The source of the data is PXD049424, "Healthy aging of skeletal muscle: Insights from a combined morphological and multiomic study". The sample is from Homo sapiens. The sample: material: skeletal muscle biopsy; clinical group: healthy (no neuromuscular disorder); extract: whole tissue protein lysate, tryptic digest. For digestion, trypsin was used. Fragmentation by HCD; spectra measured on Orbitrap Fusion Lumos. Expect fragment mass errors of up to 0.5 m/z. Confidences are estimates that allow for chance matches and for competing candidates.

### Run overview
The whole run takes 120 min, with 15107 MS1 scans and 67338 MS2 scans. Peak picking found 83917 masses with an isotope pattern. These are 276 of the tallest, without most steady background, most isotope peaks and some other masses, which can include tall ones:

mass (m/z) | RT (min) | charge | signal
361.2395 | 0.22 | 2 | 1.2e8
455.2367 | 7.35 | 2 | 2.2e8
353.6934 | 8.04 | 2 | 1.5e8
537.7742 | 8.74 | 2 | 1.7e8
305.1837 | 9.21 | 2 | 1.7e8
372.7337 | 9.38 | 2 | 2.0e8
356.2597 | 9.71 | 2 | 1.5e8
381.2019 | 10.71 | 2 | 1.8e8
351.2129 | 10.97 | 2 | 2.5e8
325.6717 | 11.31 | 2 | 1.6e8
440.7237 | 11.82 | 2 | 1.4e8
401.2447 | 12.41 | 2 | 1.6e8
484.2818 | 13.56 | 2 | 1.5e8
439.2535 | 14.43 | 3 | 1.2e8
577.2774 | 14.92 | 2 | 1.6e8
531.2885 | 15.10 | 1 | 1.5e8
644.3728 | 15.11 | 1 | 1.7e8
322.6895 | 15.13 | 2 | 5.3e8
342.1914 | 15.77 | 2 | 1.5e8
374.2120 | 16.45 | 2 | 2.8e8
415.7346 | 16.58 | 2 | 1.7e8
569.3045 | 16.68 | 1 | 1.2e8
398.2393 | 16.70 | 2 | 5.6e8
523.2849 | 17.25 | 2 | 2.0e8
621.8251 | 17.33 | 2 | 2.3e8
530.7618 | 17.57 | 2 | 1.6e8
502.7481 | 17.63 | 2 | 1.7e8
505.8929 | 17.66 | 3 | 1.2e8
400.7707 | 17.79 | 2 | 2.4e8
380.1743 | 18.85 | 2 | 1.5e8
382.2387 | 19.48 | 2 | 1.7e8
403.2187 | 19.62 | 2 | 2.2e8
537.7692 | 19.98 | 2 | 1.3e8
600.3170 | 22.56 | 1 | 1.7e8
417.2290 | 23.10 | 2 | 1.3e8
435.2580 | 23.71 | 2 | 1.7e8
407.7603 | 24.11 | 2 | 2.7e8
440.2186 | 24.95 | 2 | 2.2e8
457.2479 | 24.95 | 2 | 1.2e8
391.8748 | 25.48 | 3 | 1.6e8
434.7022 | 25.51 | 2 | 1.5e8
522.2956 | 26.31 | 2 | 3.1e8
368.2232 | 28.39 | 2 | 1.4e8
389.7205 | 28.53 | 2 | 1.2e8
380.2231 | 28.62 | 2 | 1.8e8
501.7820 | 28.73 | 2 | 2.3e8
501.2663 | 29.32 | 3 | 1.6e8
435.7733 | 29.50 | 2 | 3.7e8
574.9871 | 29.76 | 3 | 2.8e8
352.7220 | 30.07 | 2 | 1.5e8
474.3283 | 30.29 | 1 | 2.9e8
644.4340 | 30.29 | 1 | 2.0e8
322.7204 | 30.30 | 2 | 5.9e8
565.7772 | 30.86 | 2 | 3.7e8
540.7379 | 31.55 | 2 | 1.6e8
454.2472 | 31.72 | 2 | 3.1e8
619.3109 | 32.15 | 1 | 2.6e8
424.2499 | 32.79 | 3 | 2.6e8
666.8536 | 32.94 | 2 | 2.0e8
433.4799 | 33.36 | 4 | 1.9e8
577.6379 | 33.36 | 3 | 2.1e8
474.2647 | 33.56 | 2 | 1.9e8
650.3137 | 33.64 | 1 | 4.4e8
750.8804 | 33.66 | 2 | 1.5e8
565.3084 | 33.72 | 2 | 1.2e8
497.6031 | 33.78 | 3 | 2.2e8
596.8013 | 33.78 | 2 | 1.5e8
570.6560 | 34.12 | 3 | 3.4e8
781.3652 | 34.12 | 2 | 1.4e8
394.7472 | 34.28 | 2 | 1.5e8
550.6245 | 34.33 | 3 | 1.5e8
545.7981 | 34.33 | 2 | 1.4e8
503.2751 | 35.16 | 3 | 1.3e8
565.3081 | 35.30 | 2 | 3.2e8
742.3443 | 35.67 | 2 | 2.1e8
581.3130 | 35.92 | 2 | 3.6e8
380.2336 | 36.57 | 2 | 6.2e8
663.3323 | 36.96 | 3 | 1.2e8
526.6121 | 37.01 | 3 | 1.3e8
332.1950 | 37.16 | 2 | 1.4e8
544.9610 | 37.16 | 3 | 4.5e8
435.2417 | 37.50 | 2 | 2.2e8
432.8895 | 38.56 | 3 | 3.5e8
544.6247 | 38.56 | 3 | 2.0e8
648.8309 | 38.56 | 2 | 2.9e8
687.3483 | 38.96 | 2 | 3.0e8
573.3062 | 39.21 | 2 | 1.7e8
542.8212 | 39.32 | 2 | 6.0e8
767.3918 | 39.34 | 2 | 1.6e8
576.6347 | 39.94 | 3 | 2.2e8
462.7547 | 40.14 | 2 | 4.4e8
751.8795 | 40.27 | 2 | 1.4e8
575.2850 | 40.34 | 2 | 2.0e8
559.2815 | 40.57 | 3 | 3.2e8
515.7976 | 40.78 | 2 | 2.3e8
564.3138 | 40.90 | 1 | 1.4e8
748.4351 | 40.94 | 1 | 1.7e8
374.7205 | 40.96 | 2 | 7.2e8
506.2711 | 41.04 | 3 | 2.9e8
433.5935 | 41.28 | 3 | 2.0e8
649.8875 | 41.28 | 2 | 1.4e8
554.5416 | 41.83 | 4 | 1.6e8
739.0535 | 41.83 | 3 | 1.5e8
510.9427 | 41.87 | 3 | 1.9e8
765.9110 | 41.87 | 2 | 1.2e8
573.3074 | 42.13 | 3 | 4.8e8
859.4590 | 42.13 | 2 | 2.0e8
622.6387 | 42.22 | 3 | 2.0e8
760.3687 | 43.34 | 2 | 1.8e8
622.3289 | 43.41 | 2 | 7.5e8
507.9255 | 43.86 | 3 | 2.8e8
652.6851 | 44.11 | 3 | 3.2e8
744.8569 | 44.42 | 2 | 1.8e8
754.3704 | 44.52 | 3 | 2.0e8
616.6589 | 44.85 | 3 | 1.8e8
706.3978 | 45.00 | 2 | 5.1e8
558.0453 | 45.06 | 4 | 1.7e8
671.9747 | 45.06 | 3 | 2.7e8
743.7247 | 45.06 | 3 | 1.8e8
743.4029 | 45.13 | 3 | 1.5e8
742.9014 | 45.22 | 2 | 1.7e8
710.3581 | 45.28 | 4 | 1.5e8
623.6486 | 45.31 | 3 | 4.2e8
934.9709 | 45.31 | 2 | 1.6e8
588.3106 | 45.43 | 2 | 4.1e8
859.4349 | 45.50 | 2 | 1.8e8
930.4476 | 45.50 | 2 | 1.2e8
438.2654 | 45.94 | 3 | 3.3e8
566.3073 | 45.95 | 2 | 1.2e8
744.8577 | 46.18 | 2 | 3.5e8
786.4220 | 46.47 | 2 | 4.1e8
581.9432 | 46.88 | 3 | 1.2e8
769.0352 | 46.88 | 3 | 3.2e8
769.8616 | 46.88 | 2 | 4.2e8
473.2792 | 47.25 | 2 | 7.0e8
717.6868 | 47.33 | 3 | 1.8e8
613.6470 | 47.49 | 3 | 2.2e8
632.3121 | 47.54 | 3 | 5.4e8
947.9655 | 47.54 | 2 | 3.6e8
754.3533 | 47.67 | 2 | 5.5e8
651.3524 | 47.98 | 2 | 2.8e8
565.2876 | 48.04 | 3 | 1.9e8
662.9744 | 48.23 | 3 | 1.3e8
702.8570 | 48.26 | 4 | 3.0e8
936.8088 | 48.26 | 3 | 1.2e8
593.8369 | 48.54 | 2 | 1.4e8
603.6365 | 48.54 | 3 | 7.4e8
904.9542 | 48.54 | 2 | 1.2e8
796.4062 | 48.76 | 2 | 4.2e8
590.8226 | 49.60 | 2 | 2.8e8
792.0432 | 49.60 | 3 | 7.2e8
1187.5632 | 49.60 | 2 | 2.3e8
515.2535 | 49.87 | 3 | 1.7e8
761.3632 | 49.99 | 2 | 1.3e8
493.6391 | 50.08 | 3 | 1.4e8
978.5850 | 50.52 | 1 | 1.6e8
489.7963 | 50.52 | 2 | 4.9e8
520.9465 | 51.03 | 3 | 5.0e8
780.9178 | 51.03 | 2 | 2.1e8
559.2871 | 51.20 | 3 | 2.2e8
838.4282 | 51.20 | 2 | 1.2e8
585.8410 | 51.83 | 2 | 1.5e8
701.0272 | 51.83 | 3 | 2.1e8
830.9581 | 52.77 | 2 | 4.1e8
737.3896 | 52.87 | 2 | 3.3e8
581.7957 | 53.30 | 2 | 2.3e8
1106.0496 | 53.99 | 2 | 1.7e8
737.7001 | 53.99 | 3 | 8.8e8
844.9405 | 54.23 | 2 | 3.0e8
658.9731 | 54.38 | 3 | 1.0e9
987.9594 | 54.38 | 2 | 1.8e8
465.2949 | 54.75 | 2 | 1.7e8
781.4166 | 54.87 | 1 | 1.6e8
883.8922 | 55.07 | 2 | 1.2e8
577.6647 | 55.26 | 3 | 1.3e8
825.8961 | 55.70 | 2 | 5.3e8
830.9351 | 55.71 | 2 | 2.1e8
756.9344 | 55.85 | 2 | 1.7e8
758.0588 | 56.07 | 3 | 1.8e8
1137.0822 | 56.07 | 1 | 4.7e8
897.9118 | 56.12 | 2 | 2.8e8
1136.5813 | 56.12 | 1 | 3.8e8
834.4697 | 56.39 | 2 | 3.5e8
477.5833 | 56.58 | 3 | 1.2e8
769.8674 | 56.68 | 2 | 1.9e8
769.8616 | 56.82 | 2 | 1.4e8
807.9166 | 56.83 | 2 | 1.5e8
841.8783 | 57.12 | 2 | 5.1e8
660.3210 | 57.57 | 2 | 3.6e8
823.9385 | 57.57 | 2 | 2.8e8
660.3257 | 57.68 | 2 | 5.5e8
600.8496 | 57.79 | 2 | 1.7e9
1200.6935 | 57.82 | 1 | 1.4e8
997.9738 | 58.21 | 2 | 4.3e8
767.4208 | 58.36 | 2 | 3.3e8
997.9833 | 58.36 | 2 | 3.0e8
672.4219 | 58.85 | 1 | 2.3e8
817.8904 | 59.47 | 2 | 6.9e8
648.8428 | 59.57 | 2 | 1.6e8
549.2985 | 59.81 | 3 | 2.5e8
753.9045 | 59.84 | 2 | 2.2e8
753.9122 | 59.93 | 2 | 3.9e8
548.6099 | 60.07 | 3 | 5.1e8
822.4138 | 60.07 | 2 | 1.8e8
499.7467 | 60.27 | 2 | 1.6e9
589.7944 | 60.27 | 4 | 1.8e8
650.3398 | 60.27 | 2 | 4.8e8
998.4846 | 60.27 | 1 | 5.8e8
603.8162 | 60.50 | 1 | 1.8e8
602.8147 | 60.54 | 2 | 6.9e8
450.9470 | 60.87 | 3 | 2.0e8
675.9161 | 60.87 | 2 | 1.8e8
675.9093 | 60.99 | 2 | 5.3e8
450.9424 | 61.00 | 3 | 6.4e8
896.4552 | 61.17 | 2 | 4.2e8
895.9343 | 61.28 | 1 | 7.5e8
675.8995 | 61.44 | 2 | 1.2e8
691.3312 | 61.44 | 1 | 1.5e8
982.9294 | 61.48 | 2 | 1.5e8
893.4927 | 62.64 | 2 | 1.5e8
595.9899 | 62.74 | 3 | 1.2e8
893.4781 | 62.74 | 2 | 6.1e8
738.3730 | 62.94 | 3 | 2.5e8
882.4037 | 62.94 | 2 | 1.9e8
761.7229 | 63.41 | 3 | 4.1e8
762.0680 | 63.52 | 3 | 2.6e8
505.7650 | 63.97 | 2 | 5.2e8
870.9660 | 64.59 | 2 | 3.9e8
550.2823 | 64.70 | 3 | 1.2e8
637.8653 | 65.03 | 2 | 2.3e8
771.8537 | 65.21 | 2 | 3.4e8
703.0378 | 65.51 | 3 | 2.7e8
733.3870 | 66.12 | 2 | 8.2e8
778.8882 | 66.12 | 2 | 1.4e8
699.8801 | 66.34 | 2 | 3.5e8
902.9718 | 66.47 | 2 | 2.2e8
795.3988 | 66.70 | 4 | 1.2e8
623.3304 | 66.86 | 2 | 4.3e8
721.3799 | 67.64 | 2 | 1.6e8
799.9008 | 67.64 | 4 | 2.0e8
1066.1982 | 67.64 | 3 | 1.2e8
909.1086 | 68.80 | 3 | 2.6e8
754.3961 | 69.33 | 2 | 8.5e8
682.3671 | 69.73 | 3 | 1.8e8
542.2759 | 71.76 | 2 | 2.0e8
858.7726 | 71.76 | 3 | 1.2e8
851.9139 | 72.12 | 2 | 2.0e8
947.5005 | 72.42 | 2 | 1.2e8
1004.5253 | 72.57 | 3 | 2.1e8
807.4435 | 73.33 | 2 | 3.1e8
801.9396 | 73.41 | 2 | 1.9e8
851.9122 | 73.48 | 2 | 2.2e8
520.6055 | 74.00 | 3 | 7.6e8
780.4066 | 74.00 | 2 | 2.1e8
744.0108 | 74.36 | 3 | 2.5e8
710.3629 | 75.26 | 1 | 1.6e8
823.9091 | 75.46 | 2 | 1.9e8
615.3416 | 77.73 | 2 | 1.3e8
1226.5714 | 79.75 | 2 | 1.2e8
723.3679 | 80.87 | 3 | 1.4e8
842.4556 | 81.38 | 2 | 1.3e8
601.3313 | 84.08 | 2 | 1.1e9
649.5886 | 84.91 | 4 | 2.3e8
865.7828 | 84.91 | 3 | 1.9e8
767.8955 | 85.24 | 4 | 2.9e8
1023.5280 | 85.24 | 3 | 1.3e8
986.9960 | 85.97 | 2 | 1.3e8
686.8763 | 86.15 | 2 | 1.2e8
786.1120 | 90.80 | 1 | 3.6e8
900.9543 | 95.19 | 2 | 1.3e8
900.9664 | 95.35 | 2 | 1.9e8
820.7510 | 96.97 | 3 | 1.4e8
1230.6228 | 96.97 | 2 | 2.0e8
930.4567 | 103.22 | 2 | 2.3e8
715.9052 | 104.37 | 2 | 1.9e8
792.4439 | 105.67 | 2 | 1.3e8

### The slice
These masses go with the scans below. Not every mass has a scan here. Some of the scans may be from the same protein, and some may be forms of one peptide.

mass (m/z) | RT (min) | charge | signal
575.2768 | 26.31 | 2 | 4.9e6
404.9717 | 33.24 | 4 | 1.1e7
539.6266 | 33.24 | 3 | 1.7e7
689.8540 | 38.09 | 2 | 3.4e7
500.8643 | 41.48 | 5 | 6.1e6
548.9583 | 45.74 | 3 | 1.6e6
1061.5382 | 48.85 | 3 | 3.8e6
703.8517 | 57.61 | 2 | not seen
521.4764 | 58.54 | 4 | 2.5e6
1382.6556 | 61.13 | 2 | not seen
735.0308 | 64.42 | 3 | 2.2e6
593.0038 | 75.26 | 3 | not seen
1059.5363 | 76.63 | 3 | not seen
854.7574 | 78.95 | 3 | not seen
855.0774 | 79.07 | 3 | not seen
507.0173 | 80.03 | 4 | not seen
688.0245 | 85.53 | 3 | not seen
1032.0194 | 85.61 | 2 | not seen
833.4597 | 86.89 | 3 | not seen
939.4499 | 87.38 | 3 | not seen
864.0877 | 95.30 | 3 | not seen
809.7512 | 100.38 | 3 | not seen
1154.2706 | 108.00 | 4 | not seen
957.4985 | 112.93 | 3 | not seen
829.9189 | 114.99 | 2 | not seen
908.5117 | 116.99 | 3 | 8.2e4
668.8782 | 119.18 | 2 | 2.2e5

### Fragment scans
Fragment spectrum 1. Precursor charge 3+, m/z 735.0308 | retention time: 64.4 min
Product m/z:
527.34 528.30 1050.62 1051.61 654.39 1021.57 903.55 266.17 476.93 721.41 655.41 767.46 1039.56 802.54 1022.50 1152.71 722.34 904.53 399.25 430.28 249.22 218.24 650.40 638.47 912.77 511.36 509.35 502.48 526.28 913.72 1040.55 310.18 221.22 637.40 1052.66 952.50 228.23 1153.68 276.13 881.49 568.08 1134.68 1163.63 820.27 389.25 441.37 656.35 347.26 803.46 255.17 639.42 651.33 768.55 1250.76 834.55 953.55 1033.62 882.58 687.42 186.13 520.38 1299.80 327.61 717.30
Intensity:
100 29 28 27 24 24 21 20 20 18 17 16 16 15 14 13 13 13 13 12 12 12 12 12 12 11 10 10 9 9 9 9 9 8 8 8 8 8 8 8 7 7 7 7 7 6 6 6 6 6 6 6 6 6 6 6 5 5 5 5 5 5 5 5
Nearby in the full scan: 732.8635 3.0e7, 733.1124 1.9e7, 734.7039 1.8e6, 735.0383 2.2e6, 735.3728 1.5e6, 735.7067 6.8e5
What each peak is:
- y2, 218.24
- b2-NH3, 249.22
- b2, 266.17
- y4, 430.28
- b7(2+), 441.37
- b8(2+), 476.93
- y5-H2O or b4-NH3, 509.35
- b9-H2O(2+), 511.36
- b9(2+), 520.38
- b4, 526.28
- y5, 527.34
- y5 M+1, 528.30
- b5-NH3 or y6-H2O, 637.40
- y6-NH3, 638.47
- y6-NH3 M+1, 639.42
- b11(2+), 650.40
- b5, 654.39
- y6, 655.41
- y6 M+1, 656.35
- b6, 767.46
- b6 M+1, 768.55
- y7, 802.54
- y7 M+1, 803.46
- b7, 881.49
- b7 M+1, 882.58
- y8, 903.55
- y8 M+1, 904.53
- b8, 952.50
- b8 M+1, 953.55
- b9-H2O, 1021.57
- b9-H2O M+1, 1022.50
- b9, 1039.56
- b9 M+1, 1040.55
- y9, 1050.62
- b10-H2O, 1134.68
- b10, 1152.71
- b10 M+1, 1153.68
- y10, 1163.63
- y11, 1250.76
- b11, 1299.80
Putative peptide: HQPYQLNASLFTFQPPDAK isolated at M+1 [medium]; else HQPYQLNASLFTFQ[Deamidated]PPDAK [very low]

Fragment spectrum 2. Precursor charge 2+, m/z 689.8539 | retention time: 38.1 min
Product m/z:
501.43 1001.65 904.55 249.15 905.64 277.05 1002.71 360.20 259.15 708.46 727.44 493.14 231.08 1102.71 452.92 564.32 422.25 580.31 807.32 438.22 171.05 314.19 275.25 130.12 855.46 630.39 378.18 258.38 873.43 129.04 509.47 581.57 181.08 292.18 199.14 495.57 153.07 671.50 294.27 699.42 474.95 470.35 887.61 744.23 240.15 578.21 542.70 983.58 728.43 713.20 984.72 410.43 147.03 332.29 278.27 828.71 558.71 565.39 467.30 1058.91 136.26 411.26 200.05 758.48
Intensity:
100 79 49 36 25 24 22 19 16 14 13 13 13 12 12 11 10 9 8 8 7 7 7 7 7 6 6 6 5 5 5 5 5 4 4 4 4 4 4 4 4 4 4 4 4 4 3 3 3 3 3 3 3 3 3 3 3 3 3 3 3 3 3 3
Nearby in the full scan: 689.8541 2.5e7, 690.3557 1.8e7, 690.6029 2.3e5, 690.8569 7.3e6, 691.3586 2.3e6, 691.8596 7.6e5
What each peak is:
- y1-NH3, 130.12
- immonium Y, 136.26
- y1, 147.03
- a2, 249.15
- b2-H2O, 259.15
- y2, 275.25
- b2, 277.05
- b3-H2O, 360.20
- b3, 378.18
- y3, 438.22
- y8(2+), 452.92
- y9(2+), 501.43
- y4, 509.47
- y5, 580.31
- b6, 671.50
- y6, 708.46
- y7, 807.32
- y8-NH3, 887.61
- y8, 904.55
- y8 M+1, 905.64
- y9-H2O, 983.58
- y9, 1001.65
- y9 M+1, 1002.71
- y10, 1102.71
Putative peptide: EFTPPVQAAYQK [high]

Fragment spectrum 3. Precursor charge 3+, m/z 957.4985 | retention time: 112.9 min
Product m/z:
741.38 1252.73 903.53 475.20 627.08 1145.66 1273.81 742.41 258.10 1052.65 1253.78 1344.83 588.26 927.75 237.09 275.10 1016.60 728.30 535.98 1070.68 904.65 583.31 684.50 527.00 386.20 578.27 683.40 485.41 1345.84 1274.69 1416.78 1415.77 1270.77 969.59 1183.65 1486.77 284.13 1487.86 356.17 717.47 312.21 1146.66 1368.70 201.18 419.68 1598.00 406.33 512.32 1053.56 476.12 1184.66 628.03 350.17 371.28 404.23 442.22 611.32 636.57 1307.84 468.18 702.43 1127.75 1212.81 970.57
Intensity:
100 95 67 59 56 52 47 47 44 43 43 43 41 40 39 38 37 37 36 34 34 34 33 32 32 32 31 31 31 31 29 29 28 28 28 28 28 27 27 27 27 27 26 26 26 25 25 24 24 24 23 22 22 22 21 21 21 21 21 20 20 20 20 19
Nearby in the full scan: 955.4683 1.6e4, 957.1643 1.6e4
What each peak is:
- b2, 237.09
- y2, 275.10
- b3, 350.17
- b6(2+), 371.28
- y3, 404.23
- y4, 475.20
- y4 M+1, 476.12
- b8(2+), 485.41
- b9(2+), 535.98
- b5, 578.27
- y5, 588.26
- y6, 717.47
- b13(2+), 728.30
- b6, 741.38
- b6 M+1, 742.41
- y7, 903.53
- y7 M+1, 904.65
- b17(2+), 927.75
- b8, 969.59
- b8 M+1, 970.57
- y8, 1016.60
- b9-H2O, 1052.65
- b9-H2O M+1, 1053.56
- b9, 1070.68
- y9-H2O, 1127.75
- y9, 1145.66
- b10, 1183.65
- b10 M+1, 1184.66
- b11-H2O, 1252.73
- b11-H2O M+1, 1253.78
- b11, 1270.77
- y10, 1273.81
- y10 M+1, 1274.69
- y11, 1344.83
- y11 M+1, 1345.84
- y12, 1415.77
- y12 M+1, 1416.78
- y13, 1486.77
- y13 M+1, 1487.86
Putative peptide: HVLVEYPMTLSLAAAQELWELAEQK isolated at M+1 [fairly high]

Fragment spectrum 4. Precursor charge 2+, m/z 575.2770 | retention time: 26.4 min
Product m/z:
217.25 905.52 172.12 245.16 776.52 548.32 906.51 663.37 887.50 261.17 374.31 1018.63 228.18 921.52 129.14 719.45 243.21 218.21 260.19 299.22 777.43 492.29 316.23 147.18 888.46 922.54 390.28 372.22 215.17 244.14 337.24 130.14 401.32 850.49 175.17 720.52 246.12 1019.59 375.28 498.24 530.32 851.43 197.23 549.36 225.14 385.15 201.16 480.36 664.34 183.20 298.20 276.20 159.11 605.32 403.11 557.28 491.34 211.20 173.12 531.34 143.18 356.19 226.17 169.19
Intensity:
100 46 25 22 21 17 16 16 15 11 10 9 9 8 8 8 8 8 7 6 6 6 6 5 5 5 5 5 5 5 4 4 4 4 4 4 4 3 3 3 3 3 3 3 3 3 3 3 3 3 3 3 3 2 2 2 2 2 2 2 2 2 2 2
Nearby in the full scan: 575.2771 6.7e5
What each peak is:
- y1-H2O, 129.14
- y1, 147.18
- y2-NH3, 201.16
- a2, 217.25
- y2, 218.21
- b2-NH3, 228.18
- b2, 245.16
- b3-H2O, 356.19
- b3, 374.31
- b3 M+1, 375.28
- y4, 390.28
- b4, 530.32
- y7, 776.52
- y7 M+1, 777.43
- y8-H2O, 887.50
- y8, 905.52
- y8 M+1, 906.51
- y9-H2O, 1018.63
Putative peptide: IMERDDTAAK [low]

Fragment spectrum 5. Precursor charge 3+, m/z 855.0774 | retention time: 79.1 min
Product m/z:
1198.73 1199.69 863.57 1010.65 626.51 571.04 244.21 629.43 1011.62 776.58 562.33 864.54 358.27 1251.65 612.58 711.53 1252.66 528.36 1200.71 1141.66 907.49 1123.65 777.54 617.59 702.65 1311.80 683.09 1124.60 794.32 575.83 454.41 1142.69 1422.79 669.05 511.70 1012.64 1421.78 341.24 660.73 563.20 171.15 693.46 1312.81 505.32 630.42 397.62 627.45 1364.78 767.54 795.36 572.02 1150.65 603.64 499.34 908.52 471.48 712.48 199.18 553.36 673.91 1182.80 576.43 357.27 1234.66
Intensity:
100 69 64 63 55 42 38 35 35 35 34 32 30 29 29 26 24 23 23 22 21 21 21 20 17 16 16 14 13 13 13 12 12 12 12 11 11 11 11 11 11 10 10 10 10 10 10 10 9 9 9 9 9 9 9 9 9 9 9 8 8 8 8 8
What each peak is:
- a2, 171.15
- b2, 199.18
- y2, 244.21
- y3-NH3, 341.24
- b4, 357.27
- y3, 358.27
- b8(2+) or y4-NH3, 454.41
- y4, 471.48
- y5, 528.36
- b10(2+), 562.33
- b11-H2O(2+), 617.59
- b11(2+), 626.51
- y6, 629.43
- y6 M+1, 630.42
- b12-H2O(2+), 673.91
- b12(2+), 683.09
- b13-H2O(2+), 702.65
- b13(2+) or y13-H2O(2+), 711.53
- y7, 776.58
- y7 M+1, 777.54
- b7, 794.32
- y8, 863.57
- y8 M+1, 864.54
- b8, 907.49
- b8 M+1, 908.52
- y9, 1010.65
- y9 M+1, 1011.62
- b10 or y10-H2O, 1123.65
- y10, 1141.66
- y10 M+1, 1142.69
- y21(2+), 1182.80
- y11, 1198.73
- y11 M+1, 1199.69
- b11-NH3, 1234.66
- b11, 1251.65
- b11 M+1, 1252.66
- y12, 1311.80
- y12 M+1, 1312.81
- b12, 1364.78
- b13, 1421.78
- y13-NH3, 1422.79
Putative peptide: TPGTWNHITDQIGMFSFTGLNPK isolated at M+1 [low]; else TPGTWNHITDQ[Deamidated]IGMFSFTGLNPK [very low]

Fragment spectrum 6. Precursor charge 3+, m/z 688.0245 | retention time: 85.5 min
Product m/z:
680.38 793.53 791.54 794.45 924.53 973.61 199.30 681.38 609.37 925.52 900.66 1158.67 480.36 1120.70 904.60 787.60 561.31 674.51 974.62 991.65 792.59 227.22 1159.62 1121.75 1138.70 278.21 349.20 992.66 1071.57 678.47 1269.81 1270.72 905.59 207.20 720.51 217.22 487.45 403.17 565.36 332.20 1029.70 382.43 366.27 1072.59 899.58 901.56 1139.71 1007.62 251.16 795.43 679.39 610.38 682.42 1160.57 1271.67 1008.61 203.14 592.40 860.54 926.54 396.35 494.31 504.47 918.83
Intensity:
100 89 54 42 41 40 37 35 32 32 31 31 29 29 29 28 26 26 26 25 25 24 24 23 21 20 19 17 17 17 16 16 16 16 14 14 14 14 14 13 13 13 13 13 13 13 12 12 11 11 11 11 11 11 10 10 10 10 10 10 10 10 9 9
What each peak is:
- a2, 199.30
- b2, 227.22
- y2, 278.21
- y3-NH3, 332.20
- y3, 349.20
- b7(2+), 396.35
- y4, 480.36
- b9-H2O(2+), 487.45
- b5, 592.40
- y5, 609.37
- y5 M+1, 610.38
- y6, 680.38
- y6 M+1, 681.38
- b6, 720.51
- b7, 791.54
- b7 M+1, 792.59
- y7, 793.53
- y7 M+1, 794.45
- b8, 904.60
- b8 M+1, 905.59
- y16(2+), 918.83
- y8, 924.53
- b9-H2O, 973.61
- b9-H2O M+1, 974.62
- b9, 991.65
- b9 M+1, 992.66
- y9, 1071.57
- y9 M+1, 1072.59
- b10-H2O, 1120.70
- b10-H2O M+1, 1121.75
- b10, 1138.70
- b10 M+1, 1139.71
- y10, 1158.67
- y10 M+1, 1159.62
- b11, 1269.81
- b11 M+1, 1270.72
Putative peptide: LLVEHQAISFMLAEMAMK [high]

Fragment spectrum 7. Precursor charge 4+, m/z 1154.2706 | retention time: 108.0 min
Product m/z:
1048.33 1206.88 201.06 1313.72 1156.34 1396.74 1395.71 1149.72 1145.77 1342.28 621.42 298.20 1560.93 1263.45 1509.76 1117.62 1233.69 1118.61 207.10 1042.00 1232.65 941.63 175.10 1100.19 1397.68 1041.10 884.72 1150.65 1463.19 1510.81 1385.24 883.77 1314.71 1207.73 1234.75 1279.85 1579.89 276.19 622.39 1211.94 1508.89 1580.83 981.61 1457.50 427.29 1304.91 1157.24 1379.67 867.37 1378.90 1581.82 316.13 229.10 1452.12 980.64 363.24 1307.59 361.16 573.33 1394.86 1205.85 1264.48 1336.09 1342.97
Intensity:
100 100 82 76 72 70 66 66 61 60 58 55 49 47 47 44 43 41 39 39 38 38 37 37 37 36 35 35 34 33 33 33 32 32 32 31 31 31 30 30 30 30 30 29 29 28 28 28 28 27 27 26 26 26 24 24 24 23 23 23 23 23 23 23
What each peak is:
- y1, 175.10
- b2, 229.10
- b3-H2O, 298.20
- b3, 316.13
- y3, 361.16
- b5-H2O, 573.33
- y5, 621.42
- y5 M+1, 622.39
- y7, 867.37
- y8, 980.64
- y9, 1117.62
- y20(2+), 1206.88
- y10, 1232.65
- y21(2+), 1263.45
- y22-H2O(2+), 1304.91
- y22(2+), 1313.72
- y34(3+), 1342.28
- y11, 1395.71
- y11 M+1, 1396.74
- y24(2+), 1452.12
- y12, 1508.89
- y13, 1579.89
- y13 M+1, 1580.83
Putative peptide: EVSFQSTGESEWKDTNYTLN[Deamidated]TDSLDWALYDHLMDFLADR [low]; else EVSFQSTGESEWKDTN[Deamidated]YTLNTDSLDWALYDHLMDFLADR [very low]

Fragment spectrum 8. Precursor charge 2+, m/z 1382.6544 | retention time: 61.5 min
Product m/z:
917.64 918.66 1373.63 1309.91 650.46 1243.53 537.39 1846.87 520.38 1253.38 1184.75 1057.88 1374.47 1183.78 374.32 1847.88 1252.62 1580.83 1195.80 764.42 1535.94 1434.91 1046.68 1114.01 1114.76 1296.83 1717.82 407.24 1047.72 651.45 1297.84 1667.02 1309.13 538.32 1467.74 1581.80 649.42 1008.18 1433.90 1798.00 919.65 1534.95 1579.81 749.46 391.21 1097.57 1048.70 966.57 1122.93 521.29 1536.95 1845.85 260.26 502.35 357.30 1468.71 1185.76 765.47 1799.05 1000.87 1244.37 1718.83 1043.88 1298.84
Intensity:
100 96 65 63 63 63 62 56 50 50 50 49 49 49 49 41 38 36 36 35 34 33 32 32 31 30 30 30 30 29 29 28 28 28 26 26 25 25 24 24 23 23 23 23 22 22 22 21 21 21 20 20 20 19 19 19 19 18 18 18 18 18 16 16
What each peak is:
- y2, 260.26
- y3-NH3, 357.30
- y3, 374.32
- b3, 407.24
- b4-H2O, 502.35
- b4, 520.38
- b4 M+1, 521.29
- y4, 537.39
- y4 M+1, 538.32
- b5, 649.42
- y5, 650.46
- y5 M+1, 651.45
- y6, 749.46
- b6, 764.42
- b6 M+1, 765.47
- b8, 966.57
- b9, 1097.57
- b19(2+), 1114.76
- b21(2+), 1253.38
- b22(2+), 1309.91
- p-H2O(2+), 1373.63
- b13, 1579.81
- b15, 1845.85
Putative peptide: YDKIEDMAMMTHLHEP[Oxidation]GVLYNLK [high]

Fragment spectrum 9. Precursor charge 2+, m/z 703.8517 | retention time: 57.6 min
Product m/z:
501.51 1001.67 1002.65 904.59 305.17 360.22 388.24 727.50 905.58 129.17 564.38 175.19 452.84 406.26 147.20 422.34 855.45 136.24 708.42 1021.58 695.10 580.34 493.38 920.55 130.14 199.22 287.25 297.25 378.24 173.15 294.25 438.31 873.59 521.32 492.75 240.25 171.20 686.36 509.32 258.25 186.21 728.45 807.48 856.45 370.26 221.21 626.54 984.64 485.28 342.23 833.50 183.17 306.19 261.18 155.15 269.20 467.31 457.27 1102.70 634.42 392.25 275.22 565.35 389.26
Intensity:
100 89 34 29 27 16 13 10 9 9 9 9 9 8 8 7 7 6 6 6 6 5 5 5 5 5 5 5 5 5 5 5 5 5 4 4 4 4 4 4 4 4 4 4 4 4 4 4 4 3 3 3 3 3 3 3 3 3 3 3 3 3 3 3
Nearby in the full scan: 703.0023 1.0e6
Compared with scan 2, this peptide measures about 28.00 Da heavier. Shared peaks include that scan's y5, y6, y7, y8, y8(2+), y9, y9(2+) and y10. Shifted by that mass: scan 2's b2 to 305.17, b3 to 406.26.
What each peak is:
- y1-H2O, 129.17
- immonium Y, 136.24
- y1, 147.20
- y2-NH3, 258.25
- y2, 275.22
- b2-H2O, 287.25
- b2, 305.17
- a3, 378.24
- b3-H2O, 388.24
- b3-H2O M+1, 389.26
- b3, 406.26
- y3, 438.31
- y8(2+), 452.84
- b4-H2O, 485.28
- y9(2+), 501.51
- y4, 509.32
- y5, 580.34
- y6, 708.42
- y7, 807.48
- y8, 904.59
- y8 M+1, 905.58
- y9-NH3, 984.64
- y9, 1001.67
- y9 M+1, 1002.65
- y10, 1102.70
Putative peptide: [Formyl]-EFTPPVQAAYQK [medium]

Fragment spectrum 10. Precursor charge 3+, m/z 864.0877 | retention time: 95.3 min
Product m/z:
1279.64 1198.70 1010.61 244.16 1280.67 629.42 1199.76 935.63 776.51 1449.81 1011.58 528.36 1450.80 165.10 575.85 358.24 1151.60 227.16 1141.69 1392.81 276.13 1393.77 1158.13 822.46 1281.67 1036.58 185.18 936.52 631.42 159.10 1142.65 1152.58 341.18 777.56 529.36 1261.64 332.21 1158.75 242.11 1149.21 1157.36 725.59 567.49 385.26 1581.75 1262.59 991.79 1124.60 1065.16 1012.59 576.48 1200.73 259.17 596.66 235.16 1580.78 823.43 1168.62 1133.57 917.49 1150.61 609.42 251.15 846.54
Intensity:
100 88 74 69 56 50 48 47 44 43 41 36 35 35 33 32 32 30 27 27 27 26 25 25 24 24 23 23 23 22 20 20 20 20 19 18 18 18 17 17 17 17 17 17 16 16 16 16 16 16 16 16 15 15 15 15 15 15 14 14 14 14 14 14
What each peak is:
- immonium W, 159.10
- b2, 227.16
- y2, 244.16
- y3-NH3, 341.18
- y3, 358.24
- b4, 385.26
- y5, 528.36
- b10(2+), 576.48
- y6, 629.42
- b11-H2O(2+), 631.42
- b13(2+), 725.59
- y7, 776.51
- y7 M+1, 777.56
- b7, 822.46
- b7 M+1, 823.43
- y8-NH3, 846.54
- b8-H2O, 917.49
- b8, 935.63
- b8 M+1, 936.52
- y9, 1010.61
- y9 M+1, 1011.58
- b9, 1036.58
- y10-NH3, 1124.60
- b10-H2O, 1133.57
- y10, 1141.69
- y10 M+1, 1142.65
- b10, 1151.60
- b10 M+1, 1152.58
- y11, 1198.70
- y11 M+1, 1199.76
- b11-H2O, 1261.64
- b11-H2O M+1, 1262.59
- b11, 1279.64
- b11 M+1, 1280.67
- b12, 1392.81
- b12 M+1, 1393.77
- b13, 1449.81
- b13 M+1, 1450.80
- b14, 1580.78
- b14 M+1, 1581.75
Putative peptide: T[Formyl]PGTWNHITDQIGMFSFTGLNPK [very low]; else [Formyl]-TPGTWNHITDQIGMFSFTGLNPK [very low]; else TPGT[Formyl]WNHITDQIGMFSFTGLNPK [very low]

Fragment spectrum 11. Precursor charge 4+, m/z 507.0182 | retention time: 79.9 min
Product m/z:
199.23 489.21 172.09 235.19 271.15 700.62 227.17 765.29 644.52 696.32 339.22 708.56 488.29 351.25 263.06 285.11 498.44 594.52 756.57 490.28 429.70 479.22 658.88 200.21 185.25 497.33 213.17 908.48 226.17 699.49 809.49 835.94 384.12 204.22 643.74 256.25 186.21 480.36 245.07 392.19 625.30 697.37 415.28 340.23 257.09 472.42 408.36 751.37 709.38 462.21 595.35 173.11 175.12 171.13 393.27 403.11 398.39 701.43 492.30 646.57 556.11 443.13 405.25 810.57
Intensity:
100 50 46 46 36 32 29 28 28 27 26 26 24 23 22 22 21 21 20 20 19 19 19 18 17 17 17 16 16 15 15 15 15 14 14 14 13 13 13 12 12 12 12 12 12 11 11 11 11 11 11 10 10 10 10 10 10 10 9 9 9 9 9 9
What each peak is:
- a2, 199.23
- y2, 204.22
- b2, 227.17
- a3, 256.25
- y3, 351.25
- b4, 398.39
- y4, 488.29
- b5, 497.33
- y5, 625.30
- y9(2+), 658.88
- y6, 696.32
- y6 M+1, 697.37
- b11(2+), 700.62
- y10(2+), 708.56
- y7, 809.49
- y7 M+1, 810.57
- y8, 908.48
Putative peptide: LLGNVLVC[Glutathione]VLAHHFGK [fairly high]

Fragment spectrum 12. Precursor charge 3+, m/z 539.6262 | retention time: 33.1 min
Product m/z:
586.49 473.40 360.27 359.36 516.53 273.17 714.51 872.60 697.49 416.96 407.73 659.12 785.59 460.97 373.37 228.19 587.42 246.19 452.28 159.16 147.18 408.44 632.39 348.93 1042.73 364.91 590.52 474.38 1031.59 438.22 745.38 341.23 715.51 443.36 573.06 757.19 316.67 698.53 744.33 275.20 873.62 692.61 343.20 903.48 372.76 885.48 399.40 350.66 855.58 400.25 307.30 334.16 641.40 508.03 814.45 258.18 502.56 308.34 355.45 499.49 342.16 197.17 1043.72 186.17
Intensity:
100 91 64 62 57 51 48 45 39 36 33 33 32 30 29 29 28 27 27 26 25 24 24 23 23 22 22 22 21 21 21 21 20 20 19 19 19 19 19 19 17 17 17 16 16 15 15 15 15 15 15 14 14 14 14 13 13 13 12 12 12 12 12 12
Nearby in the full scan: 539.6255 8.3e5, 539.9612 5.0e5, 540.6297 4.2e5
What each peak is:
- y1, 147.18
- immonium W, 159.16
- y2, 246.19
- a2, 273.17
- b5(2+), 316.67
- y3, 360.27
- b6(2+), 373.37
- b7-H2O(2+), 407.73
- b7(2+), 416.96
- b3, 438.22
- b8-H2O(2+), 443.36
- b8(2+), 452.28
- y4, 473.40
- y4 M+1, 474.38
- b9(2+), 516.53
- b10(2+), 573.06
- y5, 586.49
- y5 M+1, 587.42
- y11(2+), 590.52
- b5, 632.39
- y12(2+), 659.12
- y6-NH3, 697.49
- y6-NH3 M+1, 698.53
- y6, 714.51
- y6 M+1, 715.51
- b6, 745.38
- y7, 785.59
- b7-H2O, 814.45
- y8-NH3, 855.58
- y8, 872.60
- y8 M+1, 873.62
- b8-H2O, 885.48
- b8, 903.48
- b9, 1031.59
- y10, 1042.73
- y10 M+1, 1043.72
Putative peptide: NWHHGLSAQILNVK [high]

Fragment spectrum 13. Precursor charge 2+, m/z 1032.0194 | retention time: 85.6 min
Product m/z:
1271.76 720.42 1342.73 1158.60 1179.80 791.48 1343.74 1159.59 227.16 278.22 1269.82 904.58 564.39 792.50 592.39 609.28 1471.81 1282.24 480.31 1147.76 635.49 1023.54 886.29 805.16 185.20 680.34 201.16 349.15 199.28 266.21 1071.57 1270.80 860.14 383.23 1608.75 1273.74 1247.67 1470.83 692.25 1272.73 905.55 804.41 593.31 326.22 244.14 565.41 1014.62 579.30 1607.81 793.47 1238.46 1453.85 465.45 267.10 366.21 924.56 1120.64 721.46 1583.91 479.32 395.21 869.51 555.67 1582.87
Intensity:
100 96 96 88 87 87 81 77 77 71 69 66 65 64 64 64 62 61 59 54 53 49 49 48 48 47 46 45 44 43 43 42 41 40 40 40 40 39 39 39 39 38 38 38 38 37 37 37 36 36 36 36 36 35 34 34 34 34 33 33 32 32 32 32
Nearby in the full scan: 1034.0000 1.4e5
Compared with scan 6, the neutral mass is about 0.97 Da heavier. Shared peaks include scan 6's y3, y4, y5, y6, y7, y8, y9 and y10.
What each peak is:
- a2, 199.28
- b2, 227.16
- y2, 278.22
- b3, 326.22
- y3, 349.15
- y4, 480.31
- b5, 592.39
- y5, 609.28
- y6, 680.34
- y7, 793.47
- y14(2+), 805.16
- y15(2+), 869.51
- y8, 924.56
- y9, 1071.57
- y10, 1158.60
- y10 M+1, 1159.59
- y11, 1271.76
- y11 M+1, 1272.73
- y12, 1342.73
- y12 M+1, 1343.74
- y13, 1471.81
- y14, 1608.75
Putative peptide: LLVEHQ[Deamidated]AISFMLAEMAMK [low]; else LLVEHQAISFMLAEMAMK isolated at M+1 [very low]

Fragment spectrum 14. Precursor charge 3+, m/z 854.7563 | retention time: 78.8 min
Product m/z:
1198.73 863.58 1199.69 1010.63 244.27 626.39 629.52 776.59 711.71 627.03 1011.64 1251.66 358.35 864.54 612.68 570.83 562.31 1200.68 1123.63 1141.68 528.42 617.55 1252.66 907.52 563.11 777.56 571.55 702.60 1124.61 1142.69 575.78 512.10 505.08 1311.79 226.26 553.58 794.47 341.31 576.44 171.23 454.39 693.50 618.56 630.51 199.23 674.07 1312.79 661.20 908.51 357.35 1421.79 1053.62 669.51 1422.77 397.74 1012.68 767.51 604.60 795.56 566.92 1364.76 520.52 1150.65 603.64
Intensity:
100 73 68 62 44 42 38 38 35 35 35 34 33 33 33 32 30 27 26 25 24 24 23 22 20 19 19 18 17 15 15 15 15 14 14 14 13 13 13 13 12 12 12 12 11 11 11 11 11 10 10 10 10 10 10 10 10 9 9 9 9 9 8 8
What each peak is:
- a2, 171.23
- b2, 199.23
- y2-H2O, 226.26
- y2, 244.27
- y3-NH3, 341.31
- b4, 357.35
- y3, 358.35
- b7(2+), 397.74
- y4-NH3 or b8(2+), 454.39
- b9(2+), 505.08
- y5, 528.42
- b10(2+), 562.31
- y10(2+), 571.55
- b11-H2O(2+), 617.55
- b11(2+), 626.39
- y6, 629.52
- y6 M+1, 630.51
- b12-H2O(2+) or y18(3+), 674.07
- b13-H2O(2+), 702.60
- b13(2+), 711.71
- y7, 776.59
- y7 M+1, 777.56
- b7, 794.47
- b7 M+1, 795.56
- y8, 863.58
- y8 M+1, 864.54
- b8, 907.52
- b8 M+1, 908.51
- y9, 1010.63
- y9 M+1, 1011.64
- b10, 1123.63
- y10, 1141.68
- y10 M+1, 1142.69
- y11, 1198.73
- y11 M+1, 1199.69
- b11, 1251.66
- b11 M+1, 1252.66
- y12, 1311.79
- y12 M+1, 1312.79
- b12, 1364.76
- b13, 1421.79
- b13 M+1, 1422.77
Putative peptide: TPGTWNHITDQIGMFSFTGLNPK [high]

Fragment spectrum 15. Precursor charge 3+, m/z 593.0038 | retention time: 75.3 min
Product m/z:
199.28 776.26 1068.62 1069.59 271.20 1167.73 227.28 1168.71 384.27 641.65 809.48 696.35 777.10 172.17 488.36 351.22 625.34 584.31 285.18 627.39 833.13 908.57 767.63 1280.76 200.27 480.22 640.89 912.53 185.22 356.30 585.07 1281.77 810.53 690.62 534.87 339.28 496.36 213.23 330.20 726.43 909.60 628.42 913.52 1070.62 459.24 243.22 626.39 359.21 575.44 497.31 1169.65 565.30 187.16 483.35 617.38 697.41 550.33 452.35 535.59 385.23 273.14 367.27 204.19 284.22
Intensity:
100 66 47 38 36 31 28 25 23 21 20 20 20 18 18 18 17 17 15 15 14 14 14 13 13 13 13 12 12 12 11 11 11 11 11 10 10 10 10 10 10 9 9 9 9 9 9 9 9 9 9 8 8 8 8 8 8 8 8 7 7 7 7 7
Relative to scan 11, the neutral mass is about 248.05 Da lighter. The peaks in common include that scan's b2, y2, y3, y4, y5, y6, y7 and y8. Shifted by that mass, divided by the ion's charge: scan 11's y9(2+) to 534.87, y10(2+) to 584.31.
What each peak is:
- y2-NH3, 187.16
- a2, 199.28
- y2, 204.19
- b2, 227.28
- b3, 284.22
- y3, 351.22
- y4, 488.36
- y9(2+), 534.87
- y10(2+), 584.31
- y5, 625.34
- y5 M+1, 626.39
- y11(2+), 640.89
- y12(2+), 690.62
- y6, 696.35
- y6 M+1, 697.41
- y14(2+), 776.26
- y7, 809.48
- y7 M+1, 810.53
- y8, 908.57
- y8 M+1, 909.60
- y9, 1068.62
- y9 M+1, 1069.59
- y10, 1167.73
- y10 M+1, 1168.71
- y11, 1280.76
- y11 M+1, 1281.77
Putative peptide: LLGNVLVC[Carbamidomethyl]VLAHHFGK [high]

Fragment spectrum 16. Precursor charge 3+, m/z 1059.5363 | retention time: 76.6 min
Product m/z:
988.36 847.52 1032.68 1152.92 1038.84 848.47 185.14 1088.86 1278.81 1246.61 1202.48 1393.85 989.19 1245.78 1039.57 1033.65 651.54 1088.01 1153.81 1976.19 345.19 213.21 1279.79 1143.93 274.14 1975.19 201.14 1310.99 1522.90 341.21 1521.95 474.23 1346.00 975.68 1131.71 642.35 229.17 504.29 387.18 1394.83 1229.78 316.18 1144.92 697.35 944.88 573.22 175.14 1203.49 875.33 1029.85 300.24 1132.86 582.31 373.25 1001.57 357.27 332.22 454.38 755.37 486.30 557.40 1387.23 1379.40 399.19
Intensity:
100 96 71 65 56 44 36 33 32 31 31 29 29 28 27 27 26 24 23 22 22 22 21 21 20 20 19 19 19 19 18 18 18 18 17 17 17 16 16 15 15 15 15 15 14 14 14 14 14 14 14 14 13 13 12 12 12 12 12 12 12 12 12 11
What each peak is:
- y1, 175.14
- a2, 185.14
- b2, 213.21
- b3, 300.24
- b4, 357.27
- b5, 486.30
- y4, 504.29
- b6, 557.40
- y5, 651.54
- b8-H2O, 755.37
- y7, 847.52
- y7 M+1, 848.47
- y8, 975.68
- y17(2+), 988.36
- b10, 1001.57
- y9, 1032.68
- y9 M+1, 1033.65
- y18(2+), 1038.84
- y19(2+), 1088.86
- y10, 1131.71
- y10 M+1, 1132.86
- y20(2+), 1152.92
- y21(2+), 1202.48
- y22(2+), 1246.61
- y11, 1278.81
- y11 M+1, 1279.79
- y23(2+), 1310.99
- y12, 1393.85
- y12 M+1, 1394.83
- y13, 1522.90
Putative peptide: IVSGEAESVEVTPENLQ[Deamidated]DFVGKPVFTVER [low]; else IVSGEAESVEVTPEN[Deamidated]LQDFVGKPVFTVER [very low]; else IVSGEAESVEVTPENLQDFVGKPVFTVER isolated at M+1 [very low]

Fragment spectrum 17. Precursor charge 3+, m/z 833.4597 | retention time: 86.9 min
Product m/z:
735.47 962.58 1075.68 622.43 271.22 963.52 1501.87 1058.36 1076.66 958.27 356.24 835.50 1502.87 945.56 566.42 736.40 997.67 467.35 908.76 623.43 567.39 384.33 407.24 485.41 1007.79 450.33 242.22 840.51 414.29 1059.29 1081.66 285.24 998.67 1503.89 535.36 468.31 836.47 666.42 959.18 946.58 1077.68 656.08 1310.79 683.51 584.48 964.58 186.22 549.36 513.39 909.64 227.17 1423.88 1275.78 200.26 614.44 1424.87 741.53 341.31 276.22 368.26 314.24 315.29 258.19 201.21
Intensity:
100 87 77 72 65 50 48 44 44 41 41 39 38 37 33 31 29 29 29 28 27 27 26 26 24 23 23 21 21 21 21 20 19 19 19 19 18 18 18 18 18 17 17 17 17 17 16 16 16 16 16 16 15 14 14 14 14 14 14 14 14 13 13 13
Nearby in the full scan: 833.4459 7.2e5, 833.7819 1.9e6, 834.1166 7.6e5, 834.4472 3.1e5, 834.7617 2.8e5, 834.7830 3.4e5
What each peak is:
- y2-H2O, 258.19
- b3, 271.22
- y2, 276.22
- y6(2+), 368.26
- b4, 384.33
- y3, 407.24
- b5-H2O, 467.35
- b5, 485.41
- y4, 535.36
- b6-H2O, 566.42
- b6, 584.48
- y5, 622.43
- y5 M+1, 623.43
- b13(2+), 656.08
- b7, 683.51
- y6, 735.47
- y6 M+1, 736.40
- y16(2+), 908.76
- y8-NH3, 945.56
- y8-NH3 M+1, 946.58
- y17(2+), 958.27
- y8, 962.58
- y8 M+1, 963.52
- b10, 997.67
- b10 M+1, 998.67
- y18(2+), 1007.79
- y19(2+), 1058.36
- y9, 1075.68
- y9 M+1, 1076.66
- y11, 1275.78
- b13, 1310.79
- b14, 1423.88
- b14 M+1, 1424.87
- y13, 1501.87
- y13 M+1, 1502.87
Putative peptide: VGNLTVVGKEPESILQVLSQMEK [high]

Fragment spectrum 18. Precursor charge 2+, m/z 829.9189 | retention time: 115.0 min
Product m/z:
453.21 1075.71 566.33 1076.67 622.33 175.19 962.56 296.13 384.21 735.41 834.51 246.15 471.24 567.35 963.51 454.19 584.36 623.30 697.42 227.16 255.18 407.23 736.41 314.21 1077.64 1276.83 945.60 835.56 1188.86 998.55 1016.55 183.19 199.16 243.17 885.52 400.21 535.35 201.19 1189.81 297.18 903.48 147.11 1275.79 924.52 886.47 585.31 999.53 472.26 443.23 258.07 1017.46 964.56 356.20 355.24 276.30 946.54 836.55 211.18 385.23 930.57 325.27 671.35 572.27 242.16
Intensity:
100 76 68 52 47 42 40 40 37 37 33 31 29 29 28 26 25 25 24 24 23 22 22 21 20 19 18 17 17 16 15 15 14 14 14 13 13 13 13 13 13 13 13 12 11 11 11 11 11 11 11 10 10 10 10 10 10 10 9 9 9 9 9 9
Compared with scan 17, this peptide measures about 839.53 Da lighter. Shared peaks include scan 17's y2, y3, y4, y5, y6, y8, y9 and y11. Moved by the same mass: that scan's b13 to 471.24 (b4 here), b14 to 584.36 (b5 here).
What each peak is:
- y1, 147.11
- a2, 227.16
- b2, 255.18
- y2, 276.30
- a3, 356.20
- b3, 384.21
- b3 M+1, 385.23
- y3, 407.23
- a4, 443.23
- b4-H2O, 453.21
- b4-H2O M+1, 454.19
- b4, 471.24
- b4 M+1, 472.26
- y4, 535.35
- b5-H2O, 566.33
- b5-H2O M+1, 567.35
- b5, 584.36
- b5 M+1, 585.31
- y5, 622.33
- y5 M+1, 623.30
- b6, 697.42
- y6, 735.41
- y6 M+1, 736.41
- y7, 834.51
- y7 M+1, 835.56
- b8, 924.52
- y8, 962.56
- y8 M+1, 963.51
- y9, 1075.71
- y9 M+1, 1076.67
- y10, 1188.86
- y10 M+1, 1189.81
- y11, 1275.79
Putative peptide: [Formyl]-EPESILQVLSQMEK [fairly high]

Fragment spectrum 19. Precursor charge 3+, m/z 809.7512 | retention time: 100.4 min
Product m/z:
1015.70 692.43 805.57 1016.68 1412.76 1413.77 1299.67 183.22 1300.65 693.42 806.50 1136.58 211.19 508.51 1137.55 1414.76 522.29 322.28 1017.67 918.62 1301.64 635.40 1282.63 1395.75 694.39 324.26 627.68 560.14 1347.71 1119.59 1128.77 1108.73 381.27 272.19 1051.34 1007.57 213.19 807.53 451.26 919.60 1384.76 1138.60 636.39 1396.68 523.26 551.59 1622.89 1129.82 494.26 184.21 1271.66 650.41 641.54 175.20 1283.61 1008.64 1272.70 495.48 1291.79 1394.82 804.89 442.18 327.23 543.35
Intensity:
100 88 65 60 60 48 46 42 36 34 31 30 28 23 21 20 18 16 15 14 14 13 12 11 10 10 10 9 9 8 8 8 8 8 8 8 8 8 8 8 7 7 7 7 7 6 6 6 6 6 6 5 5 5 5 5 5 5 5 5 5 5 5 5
What each peak is:
- y1, 175.20
- b2, 213.19
- y2, 322.28
- b3, 327.23
- b4, 442.18
- y3, 451.26
- y9(2+), 508.51
- y4, 522.29
- y4 M+1, 523.26
- b10-H2O(2+) or b10-NH3(2+), 560.14
- y5, 635.40
- y5 M+1, 636.39
- b11-H2O(2+), 641.54
- b11(2+), 650.41
- y6, 692.43
- y6 M+1, 693.42
- y7, 805.57
- y7 M+1, 806.50
- y8, 918.62
- y8 M+1, 919.60
- b9, 1007.57
- b9 M+1, 1008.64
- y9, 1015.70
- y9 M+1, 1016.68
- y18(2+), 1051.34
- b10-NH3, 1119.59
- y10, 1128.77
- y10 M+1, 1129.82
- b10, 1136.58
- b10 M+1, 1137.55
- b11-NH3, 1282.63
- b11-NH3 M+1, 1283.61
- y11, 1291.79
- b11, 1299.67
- b11 M+1, 1300.65
- b12, 1412.76
- b12 M+1, 1413.77
- b14, 1622.89
Putative peptide: [Formyl]-IANDNSLNHEYLPILGLAEFR [medium]

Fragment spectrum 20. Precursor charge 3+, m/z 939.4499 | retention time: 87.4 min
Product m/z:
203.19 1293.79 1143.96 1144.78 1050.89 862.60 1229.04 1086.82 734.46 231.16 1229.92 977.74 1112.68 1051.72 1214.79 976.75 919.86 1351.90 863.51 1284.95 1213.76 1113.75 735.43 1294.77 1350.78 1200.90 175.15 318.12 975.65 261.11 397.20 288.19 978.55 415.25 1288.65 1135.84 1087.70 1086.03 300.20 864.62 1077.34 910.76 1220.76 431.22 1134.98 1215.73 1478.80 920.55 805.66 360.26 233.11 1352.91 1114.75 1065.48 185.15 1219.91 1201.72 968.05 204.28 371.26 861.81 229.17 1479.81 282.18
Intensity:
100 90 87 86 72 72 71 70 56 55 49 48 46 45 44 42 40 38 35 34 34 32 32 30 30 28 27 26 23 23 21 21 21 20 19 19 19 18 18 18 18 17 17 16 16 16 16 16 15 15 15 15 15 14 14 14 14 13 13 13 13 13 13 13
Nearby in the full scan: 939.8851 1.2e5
What each peak is:
- y1, 175.15
- a2, 203.19
- b2, 231.16
- y2, 288.19
- b3, 360.26
- y5, 734.46
- y5 M+1, 735.43
- y13(2+), 862.60
- y14(2+), 919.86
- y7, 976.75
- y15(2+) or b17(2+), 977.74
- y16(2+), 1050.89
- a10, 1065.48
- y17(2+), 1086.82
- y18(2+), 1143.96
- y19(2+), 1200.90
- y9, 1214.79
- y9 M+1, 1215.73
- y20(2+), 1229.04
- y21(2+), 1293.79
- y10, 1351.90
- y10 M+1, 1352.91
Putative peptide: VMEGLDAFDDLMQHTHIQ[Deamidated]PWYLR [low]; else VMEGLDAFDDLMQHTHIQPWYLR isolated at M+1 [low]; else VMEGLDAFDDLMQ[Deamidated]HTHIQPWYLR [very low]

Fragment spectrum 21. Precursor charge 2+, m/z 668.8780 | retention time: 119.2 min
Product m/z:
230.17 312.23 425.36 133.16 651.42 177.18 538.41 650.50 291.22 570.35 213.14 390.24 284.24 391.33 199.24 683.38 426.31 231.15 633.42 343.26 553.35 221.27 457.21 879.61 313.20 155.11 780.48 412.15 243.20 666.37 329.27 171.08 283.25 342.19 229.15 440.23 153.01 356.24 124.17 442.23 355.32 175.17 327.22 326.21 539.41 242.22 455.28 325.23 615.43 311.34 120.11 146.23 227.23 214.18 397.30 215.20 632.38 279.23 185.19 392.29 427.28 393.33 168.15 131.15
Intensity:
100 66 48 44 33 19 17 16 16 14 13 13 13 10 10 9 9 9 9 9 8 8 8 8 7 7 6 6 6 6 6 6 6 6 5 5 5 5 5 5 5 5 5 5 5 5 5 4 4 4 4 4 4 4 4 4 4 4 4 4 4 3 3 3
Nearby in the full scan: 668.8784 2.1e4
What each peak is:
- y1, 133.16
- a2, 171.08
- b2, 199.24
- y2-NH3, 213.14
- y2, 230.17
- a3, 284.24
- b3, 312.23
- y3-H2O, 325.23
- y3-NH3, 326.21
- y3, 343.26
- a4, 397.30
- b4, 425.36
- b4 M+1, 426.31
- b5, 538.41
- b7, 780.48
- b8, 879.61
Putative peptide: [Formyl]-VALILQNVDLPN [fairly high]

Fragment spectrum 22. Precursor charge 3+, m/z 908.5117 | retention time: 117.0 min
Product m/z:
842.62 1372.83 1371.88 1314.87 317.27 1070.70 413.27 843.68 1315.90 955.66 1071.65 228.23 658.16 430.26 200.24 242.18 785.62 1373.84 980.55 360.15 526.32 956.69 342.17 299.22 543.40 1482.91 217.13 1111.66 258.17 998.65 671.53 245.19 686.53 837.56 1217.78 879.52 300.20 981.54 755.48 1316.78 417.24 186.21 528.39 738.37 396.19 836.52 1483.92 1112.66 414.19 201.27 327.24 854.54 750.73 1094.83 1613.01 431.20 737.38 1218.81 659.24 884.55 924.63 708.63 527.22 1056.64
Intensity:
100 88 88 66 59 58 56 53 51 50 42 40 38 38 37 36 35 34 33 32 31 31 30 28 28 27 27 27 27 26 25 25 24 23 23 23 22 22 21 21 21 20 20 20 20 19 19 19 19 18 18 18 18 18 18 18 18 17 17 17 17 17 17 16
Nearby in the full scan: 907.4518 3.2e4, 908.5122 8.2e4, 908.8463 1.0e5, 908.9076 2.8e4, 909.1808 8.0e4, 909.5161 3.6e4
What each peak is:
- a2, 200.24
- b2, 228.23
- y2-H2O, 242.18
- y3-H2O, 299.22
- y3, 317.27
- b3, 342.17
- b4-NH3, 396.19
- b4, 413.27
- b4 M+1, 414.19
- y4, 430.26
- b5, 526.32
- y5, 543.40
- y12(2+), 658.16
- y6, 671.53
- y13(2+), 686.53
- b7-H2O, 737.38
- b7-NH3, 738.37
- y14(2+), 750.73
- b7, 755.48
- y7, 785.62
- b8-H2O, 836.52
- b8-NH3, 837.56
- y8, 842.62
- y8 M+1, 843.68
- b8, 854.54
- b9-NH3, 924.63
- y9, 955.66
- y9 M+1, 956.69
- b10-H2O, 980.55
- b10, 998.65
- y10, 1070.70
- y10 M+1, 1071.65
- b11, 1111.66
- b11 M+1, 1112.66
- y11, 1217.78
- y11 M+1, 1218.81
- y12, 1314.87
- y12 M+1, 1315.90
- y13, 1371.88
- y13 M+1, 1372.83
- y15, 1613.01
Putative peptide: NLNAIQTVSGILQGPFDLGNQLLGLK [high]

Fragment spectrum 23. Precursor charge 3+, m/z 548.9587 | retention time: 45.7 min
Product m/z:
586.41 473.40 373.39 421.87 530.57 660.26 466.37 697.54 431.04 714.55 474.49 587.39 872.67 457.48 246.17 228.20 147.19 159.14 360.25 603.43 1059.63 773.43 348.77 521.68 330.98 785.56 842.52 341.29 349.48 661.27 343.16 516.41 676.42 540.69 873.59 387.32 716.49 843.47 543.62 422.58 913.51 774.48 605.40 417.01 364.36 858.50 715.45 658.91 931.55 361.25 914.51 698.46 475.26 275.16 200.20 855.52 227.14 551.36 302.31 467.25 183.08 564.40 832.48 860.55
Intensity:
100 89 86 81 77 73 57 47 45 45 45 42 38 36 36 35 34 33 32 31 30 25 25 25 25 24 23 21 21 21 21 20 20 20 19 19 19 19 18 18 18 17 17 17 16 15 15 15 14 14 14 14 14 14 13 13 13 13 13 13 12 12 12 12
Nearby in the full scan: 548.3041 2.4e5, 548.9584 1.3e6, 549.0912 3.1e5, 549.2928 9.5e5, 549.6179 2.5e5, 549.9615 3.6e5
Compared with scan 12, the neutral mass is about 28.00 Da heavier. Recurring here: scan 12's y2, y3, y4, y5, y6, y7, y8 and y12(2+). Moved by the same mass, divided by the ion's charge: scan 12's b5 to 660.26, b5(2+) to 330.98, b6 to 773.43, b6(2+) to 387.32, b7(2+) to 431.04.
What each peak is:
- y1, 147.19
- immonium W, 159.14
- y2-H2O, 228.20
- y2, 246.17
- b4(2+), 302.31
- b5(2+), 330.98
- y3, 360.25
- b6(2+), 387.32
- b7-H2O(2+), 421.87
- b7(2+), 431.04
- b8-H2O(2+), 457.48
- b8(2+) or b3, 466.37
- y4, 473.40
- b9(2+), 530.57
- y5, 586.41
- y5 M+1, 587.39
- b4, 603.43
- y12(2+), 658.91
- b5, 660.26
- b5 M+1, 661.27
- y6, 714.55
- y6 M+1, 715.45
- b6, 773.43
- y7, 785.56
- b7, 860.55
- y8, 872.67
- y8 M+1, 873.59
- b8-H2O, 913.51
- b8, 931.55
- b9, 1059.63
Putative peptide: [Formyl]-NWHHGLSAQILNVK [medium]

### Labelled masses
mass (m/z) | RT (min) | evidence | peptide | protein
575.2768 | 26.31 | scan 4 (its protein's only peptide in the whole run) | IMERDDTAAK (uncertain) | BRCA2, if the peptide is right (rests on one peptide)
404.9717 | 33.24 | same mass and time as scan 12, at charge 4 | NWHHGLSAQILNVK | LDB3
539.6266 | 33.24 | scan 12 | NWHHGLSAQILNVK | LDB3
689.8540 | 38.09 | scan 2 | EFTPPVQAAYQK | HBB (or a close relative)
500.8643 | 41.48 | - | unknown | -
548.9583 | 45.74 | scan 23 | [Formyl]-NWHHGLSAQILNVK (uncertain) | LDB3, if the peptide is right
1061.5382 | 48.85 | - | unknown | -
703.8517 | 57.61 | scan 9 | [Formyl]-EFTPPVQAAYQK (uncertain) | HBB (or a close relative), if the peptide is right
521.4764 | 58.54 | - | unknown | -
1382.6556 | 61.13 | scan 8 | YDKIEDMAMMTHLHEP[Oxidation]GVLYNLK | MYH8
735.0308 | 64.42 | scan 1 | HQPYQLNASLFTFQPPDAK isolated at M+1 (uncertain) | SYNPO2
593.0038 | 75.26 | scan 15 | LLGNVLVC[Carbamidomethyl]VLAHHFGK | HBB (or a close relative)
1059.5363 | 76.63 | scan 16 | IVSGEAESVEVTPENLQ[Deamidated]DFVGKPVFTVER (modification uncertain) | LONP1
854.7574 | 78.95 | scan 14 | TPGTWNHITDQIGMFSFTGLNPK | GOT1
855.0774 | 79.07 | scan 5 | TPGTWNHITDQIGMFSFTGLNPK isolated at M+1 (uncertain) | GOT1, if the peptide is right
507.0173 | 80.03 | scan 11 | LLGNVLVC[Glutathione]VLAHHFGK | HBB (or a close relative)
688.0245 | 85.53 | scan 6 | LLVEHQAISFMLAEMAMK | ACADM
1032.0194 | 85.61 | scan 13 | LLVEHQ[Deamidated]AISFMLAEMAMK (uncertain) | ACADM
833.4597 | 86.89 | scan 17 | VGNLTVVGKEPESILQVLSQMEK | GOT1
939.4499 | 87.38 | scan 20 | VMEGLDAFDDLMQHTHIQ[Deamidated]PWYLR (modification uncertain) | PTGES2
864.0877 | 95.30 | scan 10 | T[Formyl]PGTWNHITDQIGMFSFTGLNPK (only a guess) | GOT1, if the peptide is right
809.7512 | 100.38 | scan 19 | [Formyl]-IANDNSLNHEYLPILGLAEFR (uncertain) | GOT1, if the peptide is right
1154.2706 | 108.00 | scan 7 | EVSFQSTGESEWKDTNYTLN[Deamidated]TDSLDWALYDHLMDFLADR (uncertain) | C1QBP, if the peptide is right
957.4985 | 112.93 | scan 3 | HVLVEYPMTLSLAAAQELWELAEQK isolated at M+1 | BLVRA
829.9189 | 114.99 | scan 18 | [Formyl]-EPESILQVLSQMEK | GOT1
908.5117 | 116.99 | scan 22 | NLNAIQTVSGILQGPFDLGNQLLGLK | UNC45B
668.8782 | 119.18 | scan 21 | [Formyl]-VALILQNVDLPN | GBE1

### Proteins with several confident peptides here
- Scans 2, 11 and 15: 2 peptides of Hemoglobin subunit beta (HBB, P68871). These scans cover residues 106-133 of its 147 residues. Scan 9 may belong here too.
- Scans 14, 17 and 18: 3 peptides of Aspartate aminotransferase, cytoplasmic (GOT1, P17174). These scans cover residues 268-290 and 347-369 of its 413 residues. Scans 5, 10 and 19 may belong here too.